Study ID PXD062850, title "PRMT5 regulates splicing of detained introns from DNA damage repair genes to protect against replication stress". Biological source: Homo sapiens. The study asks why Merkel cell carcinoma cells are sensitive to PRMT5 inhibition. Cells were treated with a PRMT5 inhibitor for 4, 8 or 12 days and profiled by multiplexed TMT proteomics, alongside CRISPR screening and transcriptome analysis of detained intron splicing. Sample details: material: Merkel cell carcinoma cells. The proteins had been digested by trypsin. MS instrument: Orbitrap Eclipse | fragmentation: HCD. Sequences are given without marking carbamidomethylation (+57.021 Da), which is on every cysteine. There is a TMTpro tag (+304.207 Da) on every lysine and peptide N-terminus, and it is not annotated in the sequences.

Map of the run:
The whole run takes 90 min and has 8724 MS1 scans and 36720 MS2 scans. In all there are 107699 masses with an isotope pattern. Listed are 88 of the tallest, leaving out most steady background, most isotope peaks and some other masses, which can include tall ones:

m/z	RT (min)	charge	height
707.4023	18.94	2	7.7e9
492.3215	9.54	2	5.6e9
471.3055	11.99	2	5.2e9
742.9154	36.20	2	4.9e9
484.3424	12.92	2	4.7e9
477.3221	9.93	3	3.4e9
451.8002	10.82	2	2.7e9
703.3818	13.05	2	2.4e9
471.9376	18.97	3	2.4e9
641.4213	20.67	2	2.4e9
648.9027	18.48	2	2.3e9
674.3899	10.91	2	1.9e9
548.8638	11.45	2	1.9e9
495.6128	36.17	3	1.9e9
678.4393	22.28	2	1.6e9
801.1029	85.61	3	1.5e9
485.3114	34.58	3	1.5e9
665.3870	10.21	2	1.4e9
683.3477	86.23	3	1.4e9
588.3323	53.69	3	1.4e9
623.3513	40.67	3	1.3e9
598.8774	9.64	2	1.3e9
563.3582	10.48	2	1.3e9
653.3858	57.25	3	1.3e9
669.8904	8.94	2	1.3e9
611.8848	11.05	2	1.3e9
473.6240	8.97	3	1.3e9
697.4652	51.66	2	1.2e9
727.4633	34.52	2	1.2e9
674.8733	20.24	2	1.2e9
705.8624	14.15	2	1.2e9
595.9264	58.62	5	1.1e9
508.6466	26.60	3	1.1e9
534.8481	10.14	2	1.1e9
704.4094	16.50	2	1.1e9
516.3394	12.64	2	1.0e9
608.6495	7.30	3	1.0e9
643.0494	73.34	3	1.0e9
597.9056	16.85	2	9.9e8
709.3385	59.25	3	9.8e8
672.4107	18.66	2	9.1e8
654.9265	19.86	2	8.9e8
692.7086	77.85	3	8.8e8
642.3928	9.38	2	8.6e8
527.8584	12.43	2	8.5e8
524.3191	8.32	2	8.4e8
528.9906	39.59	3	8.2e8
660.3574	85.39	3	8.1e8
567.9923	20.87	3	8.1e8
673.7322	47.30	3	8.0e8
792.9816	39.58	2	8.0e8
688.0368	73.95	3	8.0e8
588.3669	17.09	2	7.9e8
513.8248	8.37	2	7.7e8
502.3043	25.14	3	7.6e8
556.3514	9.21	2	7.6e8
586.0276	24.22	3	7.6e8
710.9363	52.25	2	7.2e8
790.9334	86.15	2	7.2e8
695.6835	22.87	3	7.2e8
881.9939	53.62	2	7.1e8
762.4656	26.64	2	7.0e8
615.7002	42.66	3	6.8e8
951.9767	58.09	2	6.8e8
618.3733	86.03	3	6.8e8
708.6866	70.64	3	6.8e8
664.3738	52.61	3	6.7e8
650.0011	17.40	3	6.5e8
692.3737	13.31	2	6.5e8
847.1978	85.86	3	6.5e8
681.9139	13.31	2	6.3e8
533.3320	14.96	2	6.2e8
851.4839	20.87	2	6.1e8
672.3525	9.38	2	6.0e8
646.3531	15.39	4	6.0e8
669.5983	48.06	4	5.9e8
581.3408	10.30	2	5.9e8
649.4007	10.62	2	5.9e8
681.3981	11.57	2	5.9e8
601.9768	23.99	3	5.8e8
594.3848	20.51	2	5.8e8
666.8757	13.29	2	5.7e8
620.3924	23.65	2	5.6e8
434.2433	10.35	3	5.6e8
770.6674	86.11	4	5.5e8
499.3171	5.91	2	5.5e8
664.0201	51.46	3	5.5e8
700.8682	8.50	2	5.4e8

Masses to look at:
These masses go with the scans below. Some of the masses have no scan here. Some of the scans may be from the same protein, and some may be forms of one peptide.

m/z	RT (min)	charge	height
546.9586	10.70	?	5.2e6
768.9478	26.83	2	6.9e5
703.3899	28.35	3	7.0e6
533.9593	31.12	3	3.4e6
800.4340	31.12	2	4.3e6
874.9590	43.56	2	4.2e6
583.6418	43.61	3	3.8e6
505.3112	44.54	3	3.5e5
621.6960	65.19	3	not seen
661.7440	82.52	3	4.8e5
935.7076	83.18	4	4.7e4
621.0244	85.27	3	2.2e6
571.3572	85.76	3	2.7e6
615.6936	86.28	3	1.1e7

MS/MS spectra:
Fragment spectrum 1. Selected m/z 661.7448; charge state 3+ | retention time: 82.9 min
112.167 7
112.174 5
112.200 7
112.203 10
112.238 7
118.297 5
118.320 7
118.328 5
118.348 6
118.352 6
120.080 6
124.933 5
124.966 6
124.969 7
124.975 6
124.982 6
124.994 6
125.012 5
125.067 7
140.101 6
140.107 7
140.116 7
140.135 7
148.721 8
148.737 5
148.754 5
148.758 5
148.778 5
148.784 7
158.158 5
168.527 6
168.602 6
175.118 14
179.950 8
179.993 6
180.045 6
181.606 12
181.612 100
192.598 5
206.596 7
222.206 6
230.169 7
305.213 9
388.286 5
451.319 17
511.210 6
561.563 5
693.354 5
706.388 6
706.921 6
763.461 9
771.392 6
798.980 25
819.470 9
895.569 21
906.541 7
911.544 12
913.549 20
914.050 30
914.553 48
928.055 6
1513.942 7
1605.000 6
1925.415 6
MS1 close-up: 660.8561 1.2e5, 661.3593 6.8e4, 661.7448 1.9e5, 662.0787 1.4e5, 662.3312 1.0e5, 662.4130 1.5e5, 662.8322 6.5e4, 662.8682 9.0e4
Ions assigned:
| m/z | ion |
|---|---|
| 175.118 | y1 |
| 305.213 | tag ion |
| 706.388 | b3 |
| 706.921 | b10 2+ |
| 763.461 | b11 2+ |
| 798.980 | b12 2+ |
| 819.470 | b4 |
| 895.569 | y9 |
Potential peptides:
  CLQLLRPGGILAVLR (99%)
Source protein: Catechol O-methyltransferase domain-containing protein 1 (COMTD1, Q86VU5)

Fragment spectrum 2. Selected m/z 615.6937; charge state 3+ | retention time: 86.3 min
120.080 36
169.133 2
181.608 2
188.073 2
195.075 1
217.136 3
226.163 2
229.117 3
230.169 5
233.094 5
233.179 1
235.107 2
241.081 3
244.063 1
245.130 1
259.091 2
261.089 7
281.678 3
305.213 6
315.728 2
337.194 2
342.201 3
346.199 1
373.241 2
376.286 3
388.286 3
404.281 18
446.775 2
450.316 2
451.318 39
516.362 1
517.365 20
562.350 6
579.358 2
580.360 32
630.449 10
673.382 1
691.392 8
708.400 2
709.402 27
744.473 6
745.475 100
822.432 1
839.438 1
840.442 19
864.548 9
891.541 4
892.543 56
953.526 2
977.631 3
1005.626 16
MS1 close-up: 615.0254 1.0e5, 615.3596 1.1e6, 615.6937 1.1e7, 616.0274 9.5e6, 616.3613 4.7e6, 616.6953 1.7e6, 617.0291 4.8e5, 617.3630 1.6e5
Ions assigned:
| m/z | ion |
|---|---|
| 120.080 | F immonium |
| 217.136 | internal LM-CO |
| 226.163 | y1 2+ |
| 229.117 | internal LD |
| 233.094 | internal ME-CO |
| 241.081 | internal EE-H2O |
| 245.130 | internal LM |
| 259.091 | internal EE |
| 261.089 | internal ME |
| 281.678 | y2-H2O 2+ |
| 305.213 | tag ion |
| 342.201 | internal LLD |
| 346.199 | y3-H2O 2+ |
| 376.286 | a1 |
| 404.281 | b1 |
| 451.318 | y1 |
| 517.365 | b2 |
| 562.350 | y2-H2O |
| 580.360 | y2 |
| 630.449 | b3 |
| 691.392 | y3-H2O |
| 709.402 | y3 |
| 745.475 | b4 |
| 822.432 | y4-H2O |
| 840.442 | y4 |
| 864.548 | a5 |
| 892.543 | b5 |
| 953.526 | y5 |
| 977.631 | a6 |
| 1005.626 | b6 |
Potential peptides:
  VLLDFLMEEK (99%)
Source protein: Gamma-tubulin complex component 2 (TUBGCP2, Q9BSJ2)

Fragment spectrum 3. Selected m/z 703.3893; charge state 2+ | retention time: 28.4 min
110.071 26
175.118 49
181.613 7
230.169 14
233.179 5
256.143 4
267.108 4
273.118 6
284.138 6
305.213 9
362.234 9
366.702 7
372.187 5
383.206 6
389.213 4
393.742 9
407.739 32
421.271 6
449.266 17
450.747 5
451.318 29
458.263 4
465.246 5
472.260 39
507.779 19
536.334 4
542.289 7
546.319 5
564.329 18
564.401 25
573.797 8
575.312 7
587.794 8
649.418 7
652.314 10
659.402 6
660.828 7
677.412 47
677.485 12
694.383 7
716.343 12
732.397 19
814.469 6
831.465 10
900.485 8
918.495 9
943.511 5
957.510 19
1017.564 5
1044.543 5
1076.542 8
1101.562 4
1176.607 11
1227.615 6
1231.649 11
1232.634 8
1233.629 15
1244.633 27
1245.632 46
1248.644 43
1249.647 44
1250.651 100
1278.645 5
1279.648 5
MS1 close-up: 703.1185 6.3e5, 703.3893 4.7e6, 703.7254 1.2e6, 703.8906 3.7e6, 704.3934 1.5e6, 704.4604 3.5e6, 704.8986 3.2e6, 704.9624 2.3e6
Ions assigned:
| m/z | ion |
|---|---|
| 175.118 | y1 |
| 273.118 | y2-NH3 |
| 305.213 | tag ion |
| 362.234 | b1 |
| 372.187 | y3-NH3 |
| 383.206 | internal PWV |
| 389.213 | y3 |
| 421.271 | a2 |
| 449.266 | b2 |
| 546.319 | b3 |
| 575.312 | y5 |
| 694.383 | p-H2O 2+ |
| 732.397 | b4 |
| 831.465 | b5 |
| 900.485 | b6-H2O |
| 918.495 | b6 |
| 957.510 | y8 |
| 1017.564 | b7 |
| 1044.543 | y9 |
| 1231.649 | b9 |
Potential peptides:
  GSPWVSVVDR (99%)
Source protein: DNA-3-methyladenine glycosylase (MPG, P29372)
Looks chimeric with: TGTLHEACEQLLK/3 at m/z 703.39, with y1 451.318, b3 564.329, y2 564.401, b4 677.412, y3 677.485, b5 814.469, b6 943.511

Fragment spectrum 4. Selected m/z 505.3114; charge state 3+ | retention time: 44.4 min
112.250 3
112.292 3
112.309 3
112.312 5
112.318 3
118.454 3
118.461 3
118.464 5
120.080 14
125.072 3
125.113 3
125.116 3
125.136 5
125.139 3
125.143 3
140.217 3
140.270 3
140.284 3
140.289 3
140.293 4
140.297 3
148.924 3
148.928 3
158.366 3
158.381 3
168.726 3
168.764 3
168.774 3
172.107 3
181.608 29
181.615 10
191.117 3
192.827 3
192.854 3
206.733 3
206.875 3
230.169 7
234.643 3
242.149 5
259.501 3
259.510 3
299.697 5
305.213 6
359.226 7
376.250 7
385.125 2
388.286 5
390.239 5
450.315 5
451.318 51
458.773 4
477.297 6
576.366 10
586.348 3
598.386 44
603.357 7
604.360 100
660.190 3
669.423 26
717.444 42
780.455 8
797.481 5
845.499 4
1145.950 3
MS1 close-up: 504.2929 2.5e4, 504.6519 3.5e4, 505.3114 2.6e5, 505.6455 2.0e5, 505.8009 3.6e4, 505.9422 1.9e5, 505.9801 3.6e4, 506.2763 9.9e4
Ions assigned:
| m/z | ion |
|---|---|
| 120.080 | F immonium |
| 242.149 | internal LQ |
| 299.697 | y2 2+ |
| 305.213 | tag ion |
| 376.250 | b1 |
| 451.318 | y1 |
| 477.297 | a2 |
| 576.366 | a3 |
| 586.348 | b3-H2O |
| 598.386 | y2 |
| 604.360 | b3 |
| 669.423 | y3 |
| 717.444 | b4 |
| 780.455 | y4-NH3 |
| 797.481 | y4 |
| 845.499 | b5 |
Potential peptides:
  AEVLQAFK (99%)
Source protein: Inositol 1,4,5-trisphosphate-gated calcium channel ITPR2 (ITPR2, Q14571)

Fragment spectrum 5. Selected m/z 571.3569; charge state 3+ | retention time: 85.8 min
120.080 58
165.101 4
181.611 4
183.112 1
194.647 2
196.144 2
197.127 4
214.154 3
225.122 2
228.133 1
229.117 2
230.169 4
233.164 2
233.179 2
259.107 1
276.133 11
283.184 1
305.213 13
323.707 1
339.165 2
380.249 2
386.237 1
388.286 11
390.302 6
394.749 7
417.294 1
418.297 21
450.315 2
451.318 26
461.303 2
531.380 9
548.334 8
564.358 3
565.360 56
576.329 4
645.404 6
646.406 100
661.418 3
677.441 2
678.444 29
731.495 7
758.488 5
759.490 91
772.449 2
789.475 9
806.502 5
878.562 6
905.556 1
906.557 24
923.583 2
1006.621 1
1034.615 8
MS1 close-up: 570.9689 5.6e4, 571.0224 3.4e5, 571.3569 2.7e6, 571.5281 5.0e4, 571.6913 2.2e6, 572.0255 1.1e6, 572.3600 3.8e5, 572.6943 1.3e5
Ions assigned:
| m/z | ion |
|---|---|
| 120.080 | F immonium |
| 228.133 | internal LN |
| 229.117 | internal LD |
| 276.133 | internal FQ |
| 283.184 | y2 2+ |
| 305.213 | tag ion |
| 390.302 | a1 |
| 418.297 | b1 |
| 451.318 | y1 |
| 531.380 | b2 |
| 548.334 | y2-NH3 |
| 565.360 | y2 |
| 646.406 | b3 |
| 661.418 | y3-NH3 |
| 678.444 | y3 |
| 731.495 | a4 |
| 759.490 | b4 |
| 789.475 | y4-NH3 |
| 806.502 | y4 |
| 878.562 | a5 |
| 906.557 | b5 |
| 1006.621 | a6 |
| 1034.615 | b6 |
Potential peptides:
  ILDLFQLNK (99%)
Source protein: Lysine-specific demethylase 5B (KDM5B, Q9UGL1)

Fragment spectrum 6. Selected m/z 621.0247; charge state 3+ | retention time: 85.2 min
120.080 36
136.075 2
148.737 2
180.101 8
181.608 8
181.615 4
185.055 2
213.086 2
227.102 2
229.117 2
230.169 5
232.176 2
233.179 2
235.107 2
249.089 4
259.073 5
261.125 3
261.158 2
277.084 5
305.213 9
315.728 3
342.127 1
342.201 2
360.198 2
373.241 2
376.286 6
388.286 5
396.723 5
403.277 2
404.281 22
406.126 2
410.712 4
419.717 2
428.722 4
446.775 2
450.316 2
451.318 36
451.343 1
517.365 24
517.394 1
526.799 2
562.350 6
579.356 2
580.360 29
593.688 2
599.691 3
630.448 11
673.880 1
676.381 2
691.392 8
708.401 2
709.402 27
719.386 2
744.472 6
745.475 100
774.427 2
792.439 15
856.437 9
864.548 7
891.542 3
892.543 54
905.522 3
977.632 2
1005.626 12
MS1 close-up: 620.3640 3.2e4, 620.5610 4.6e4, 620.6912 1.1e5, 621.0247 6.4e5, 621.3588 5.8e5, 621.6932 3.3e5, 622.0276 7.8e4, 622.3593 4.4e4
Against scan 2, this peptide measures about 15.99 Da heavier. The peaks in common include that scan's b2, b3, b4, b5, b6, y1, y2 and y3. Moved by the same mass: scan 2's y4 to 856.437.
Ions assigned:
| m/z | ion |
|---|---|
| 120.080 | F immonium |
| 229.117 | internal LD |
| 249.089 | internal M[Oxidation]E-CO |
| 259.073 | internal M[Oxidation]E-H2O |
| 261.125 | internal LM[Oxidation] |
| 261.158 | internal FL |
| 277.084 | internal M[Oxidation]E |
| 305.213 | tag ion |
| 342.201 | internal LLD |
| 376.286 | a1 |
| 396.723 | y4-CH4SO 2+ |
| 404.281 | b1 |
| 406.126 | internal M[Oxidation]EE |
| 419.717 | y4-H2O 2+ |
| 428.722 | y4 2+ |
| 451.318 | y1 |
| 517.365 | b2 |
| 562.350 | y2-H2O |
| 580.360 | y2 |
| 599.691 | p-CH4SO 3+ |
| 630.448 | b3 |
| 691.392 | y3-H2O |
| 709.402 | y3 |
| 745.475 | b4 |
| 792.439 | y4-CH4SO |
| 856.437 | y4 |
| 864.548 | a5 |
| 892.543 | b5 |
| 905.522 | y5-CH4SO |
| 977.632 | a6 |
| 1005.626 | b6 |
Potential peptides:
  VLLDFLM[Oxidation]EEK (99%)
Source protein: Gamma-tubulin complex component 2 (TUBGCP2, Q9BSJ2)

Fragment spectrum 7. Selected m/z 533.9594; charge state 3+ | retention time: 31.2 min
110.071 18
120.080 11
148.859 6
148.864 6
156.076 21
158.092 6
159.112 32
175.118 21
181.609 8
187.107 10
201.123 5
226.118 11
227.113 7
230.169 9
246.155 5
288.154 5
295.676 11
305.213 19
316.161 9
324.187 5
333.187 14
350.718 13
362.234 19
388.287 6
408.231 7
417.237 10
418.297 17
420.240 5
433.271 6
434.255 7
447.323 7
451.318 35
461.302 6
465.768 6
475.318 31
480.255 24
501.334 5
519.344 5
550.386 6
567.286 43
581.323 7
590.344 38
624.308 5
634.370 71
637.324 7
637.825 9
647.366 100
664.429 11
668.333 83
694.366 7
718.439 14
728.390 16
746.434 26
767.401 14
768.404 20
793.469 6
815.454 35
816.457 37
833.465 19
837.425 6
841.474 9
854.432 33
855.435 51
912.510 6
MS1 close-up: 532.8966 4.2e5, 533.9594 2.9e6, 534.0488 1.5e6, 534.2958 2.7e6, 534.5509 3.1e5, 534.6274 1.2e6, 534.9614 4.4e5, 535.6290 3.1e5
Ions assigned:
| m/z | ion |
|---|---|
| 120.080 | F immonium |
| 158.092 | y1-NH3 |
| 159.112 | internal VS-CO |
| 175.118 | y1 |
| 187.107 | internal VS |
| 201.123 | internal VT |
| 246.155 | y2 |
| 288.154 | internal SVT |
| 305.213 | tag ion |
| 316.161 | y3-NH3 |
| 333.187 | y3 |
| 362.234 | b1 |
| 447.323 | a2 |
| 475.318 | b2 |
| 480.255 | y4 |
| 567.286 | y5 |
| 590.344 | b3 |
| 647.366 | b4 |
| 668.333 | y6 |
| 718.439 | a5 |
| 746.434 | b5 |
| 767.401 | y7 |
| 815.454 | b6-H2O |
| 816.457 | b6-H2O isotope |
| 833.465 | b6 |
| 854.432 | y8 |
Potential peptides:
  GIDGVSVTSFSAR (99%)
Source protein: NIF3-like protein 1 (NIF3L1, Q9GZT8)

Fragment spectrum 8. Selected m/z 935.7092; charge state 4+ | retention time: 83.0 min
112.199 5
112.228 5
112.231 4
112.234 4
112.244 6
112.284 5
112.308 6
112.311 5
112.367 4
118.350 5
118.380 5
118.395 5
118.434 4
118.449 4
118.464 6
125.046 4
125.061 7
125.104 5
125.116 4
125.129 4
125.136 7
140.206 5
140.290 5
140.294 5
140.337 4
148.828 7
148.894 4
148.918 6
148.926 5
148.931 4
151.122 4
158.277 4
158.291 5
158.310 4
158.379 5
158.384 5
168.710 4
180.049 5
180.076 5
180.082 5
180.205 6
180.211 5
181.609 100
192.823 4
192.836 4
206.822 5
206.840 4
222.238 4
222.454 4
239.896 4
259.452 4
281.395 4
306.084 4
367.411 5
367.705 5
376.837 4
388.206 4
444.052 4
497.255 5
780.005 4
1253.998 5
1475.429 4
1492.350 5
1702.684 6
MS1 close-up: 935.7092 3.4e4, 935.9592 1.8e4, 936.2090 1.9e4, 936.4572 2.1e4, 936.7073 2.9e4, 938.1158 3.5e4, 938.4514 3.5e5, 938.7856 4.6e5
Ions assigned: no ion series assigned
Potential peptides: unassigned

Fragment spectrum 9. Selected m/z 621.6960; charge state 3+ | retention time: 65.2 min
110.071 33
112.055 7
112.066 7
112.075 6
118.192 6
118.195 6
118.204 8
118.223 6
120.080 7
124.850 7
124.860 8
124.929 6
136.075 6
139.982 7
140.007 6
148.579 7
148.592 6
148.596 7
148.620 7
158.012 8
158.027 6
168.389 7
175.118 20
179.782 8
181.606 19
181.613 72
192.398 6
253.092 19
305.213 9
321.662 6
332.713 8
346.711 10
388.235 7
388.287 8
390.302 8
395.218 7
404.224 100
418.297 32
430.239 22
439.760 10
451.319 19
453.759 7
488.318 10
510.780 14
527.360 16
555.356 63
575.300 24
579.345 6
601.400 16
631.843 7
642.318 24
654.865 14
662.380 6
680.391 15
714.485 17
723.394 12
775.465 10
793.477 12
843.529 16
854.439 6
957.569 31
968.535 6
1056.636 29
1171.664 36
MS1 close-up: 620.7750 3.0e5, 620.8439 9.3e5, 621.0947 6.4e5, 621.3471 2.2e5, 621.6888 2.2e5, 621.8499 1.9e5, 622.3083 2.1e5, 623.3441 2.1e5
Ions assigned:
| m/z | ion |
|---|---|
| 110.071 | H immonium |
| 175.118 | y1 |
| 253.092 | internal HD |
| 305.213 | tag ion |
| 346.711 | b3 2+ |
| 390.302 | a1 |
| 395.218 | b4-H2O 2+ |
| 404.224 | b4 2+ |
| 418.297 | b1 |
| 453.759 | b5 2+ |
| 488.318 | y4 |
| 510.780 | b6 2+ |
| 527.360 | a2 |
| 555.356 | b2 |
| 575.300 | b7 2+ |
| 601.400 | y5 |
| 631.843 | b8 2+ |
| 654.865 | y11 2+ |
| 714.485 | y6 |
| 723.394 | y12 2+ |
| 843.529 | y7 |
| 957.569 | y8 |
| 1056.636 | y9 |
| 1171.664 | y10 |
Potential peptides:
  IHHDVNELLSLLR (99%)
Source protein: Gamma-tubulin complex component 2 (TUBGCP2, Q9BSJ2)

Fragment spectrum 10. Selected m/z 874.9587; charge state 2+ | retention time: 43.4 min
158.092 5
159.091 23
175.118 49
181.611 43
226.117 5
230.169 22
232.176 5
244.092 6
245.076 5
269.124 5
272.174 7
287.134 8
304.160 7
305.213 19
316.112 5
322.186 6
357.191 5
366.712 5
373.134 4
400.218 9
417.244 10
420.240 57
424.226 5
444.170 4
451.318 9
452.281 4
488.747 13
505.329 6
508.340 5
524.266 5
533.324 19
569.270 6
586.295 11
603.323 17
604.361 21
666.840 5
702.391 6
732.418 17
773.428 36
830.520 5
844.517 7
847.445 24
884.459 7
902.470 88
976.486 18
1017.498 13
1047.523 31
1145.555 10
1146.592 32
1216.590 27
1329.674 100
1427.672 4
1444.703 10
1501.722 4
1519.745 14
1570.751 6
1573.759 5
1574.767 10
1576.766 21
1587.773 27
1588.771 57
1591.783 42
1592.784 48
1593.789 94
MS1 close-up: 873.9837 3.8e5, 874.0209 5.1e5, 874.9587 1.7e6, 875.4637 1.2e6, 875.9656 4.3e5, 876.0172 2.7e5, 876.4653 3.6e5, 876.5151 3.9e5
Ions assigned:
| m/z | ion |
|---|---|
| 158.092 | y1-NH3 |
| 159.091 | W immonium |
| 175.118 | y1 |
| 244.092 | internal QD |
| 245.076 | internal DE |
| 287.134 | y2-NH3 |
| 304.160 | y2 |
| 305.213 | tag ion |
| 316.112 | internal DEA |
| 357.191 | internal AVW |
| 373.134 | internal QDE |
| 400.218 | y3-NH3 |
| 417.244 | y3 |
| 420.240 | b1 |
| 444.170 | internal AQDE |
| 505.329 | a2 |
| 533.324 | b2 |
| 586.295 | y4-NH3 |
| 603.323 | y4 |
| 604.361 | b3 |
| 702.391 | y5 |
| 732.418 | b4 |
| 773.428 | y6 |
| 847.445 | b5 |
| 884.459 | y7-H2O |
| 902.470 | y7 |
| 976.486 | b6 |
| 1017.498 | y8 |
| 1047.523 | b7 |
| 1145.555 | y9 |
| 1146.592 | b8 |
| 1216.590 | y10 |
| 1329.674 | y11 |
Potential peptides:
  DLAQDEAVWLER (99%)
Source protein: DNA-3-methyladenine glycosylase (MPG, P29372)

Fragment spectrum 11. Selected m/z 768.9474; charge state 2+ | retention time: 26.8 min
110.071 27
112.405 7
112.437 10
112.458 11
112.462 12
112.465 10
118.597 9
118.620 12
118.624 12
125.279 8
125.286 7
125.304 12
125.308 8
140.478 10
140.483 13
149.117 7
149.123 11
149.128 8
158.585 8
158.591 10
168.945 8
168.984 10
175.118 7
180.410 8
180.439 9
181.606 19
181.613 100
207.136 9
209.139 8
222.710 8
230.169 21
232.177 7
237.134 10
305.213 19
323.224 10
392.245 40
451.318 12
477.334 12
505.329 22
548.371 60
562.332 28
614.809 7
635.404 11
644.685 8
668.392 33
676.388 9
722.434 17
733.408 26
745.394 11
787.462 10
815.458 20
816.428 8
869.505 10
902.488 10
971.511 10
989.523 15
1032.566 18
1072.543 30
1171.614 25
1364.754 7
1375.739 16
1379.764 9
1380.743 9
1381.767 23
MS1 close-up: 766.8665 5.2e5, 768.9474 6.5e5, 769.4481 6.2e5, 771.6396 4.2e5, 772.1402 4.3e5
Ions assigned:
| m/z | ion |
|---|---|
| 305.213 | tag ion |
| 392.245 | b1 |
| 451.318 | y1 |
| 477.334 | a2 |
| 505.329 | b2 |
| 548.371 | y2 |
| 635.404 | y3 |
| 668.392 | b3 |
| 722.434 | y4 |
| 787.462 | a4 |
| 815.458 | b4 |
| 869.505 | y5 |
| 902.488 | b5 |
| 971.511 | b6-H2O |
| 989.523 | b6 |
| 1032.566 | y6 |
Potential peptides:
  SIYFSSPK (99%)
Source protein: DNA-3-methyladenine glycosylase (MPG, P29372)

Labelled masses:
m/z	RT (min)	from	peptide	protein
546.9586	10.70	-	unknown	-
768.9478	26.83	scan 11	SIYFSSPK	MPG
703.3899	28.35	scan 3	GSPWVSVVDR	MPG
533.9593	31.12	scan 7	GIDGVSVTSFSAR	NIF3L1
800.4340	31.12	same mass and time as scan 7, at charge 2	GIDGVSVTSFSAR	NIF3L1
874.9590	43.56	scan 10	DLAQDEAVWLER	MPG
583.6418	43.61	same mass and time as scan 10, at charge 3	DLAQDEAVWLER	MPG
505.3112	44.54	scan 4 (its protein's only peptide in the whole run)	AEVLQAFK	ITPR2 (rests on one peptide)
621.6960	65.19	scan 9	IHHDVNELLSLLR	TUBGCP2
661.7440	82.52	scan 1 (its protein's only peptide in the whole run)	CLQLLRPGGILAVLR	COMTD1 (rests on one peptide)
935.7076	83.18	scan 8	unknown	-
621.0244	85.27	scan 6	VLLDFLM[Oxidation]EEK	TUBGCP2
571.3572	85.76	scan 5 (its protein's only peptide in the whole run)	ILDLFQLNK	KDM5B (rests on one peptide)
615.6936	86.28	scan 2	VLLDFLMEEK	TUBGCP2

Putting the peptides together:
- Scans 2, 6 and 9: 2 peptides of Gamma-tubulin complex component 2 (TUBGCP2, Q9BSJ2). These scans cover residues 6-18 and 498-507 of its 902 residues.
- Scans 3, 10 and 11: 3 peptides of DNA-3-methyladenine glycosylase (MPG, P29372). These scans cover residues 73-80, 235-246 and 281-290 of its 298 residues.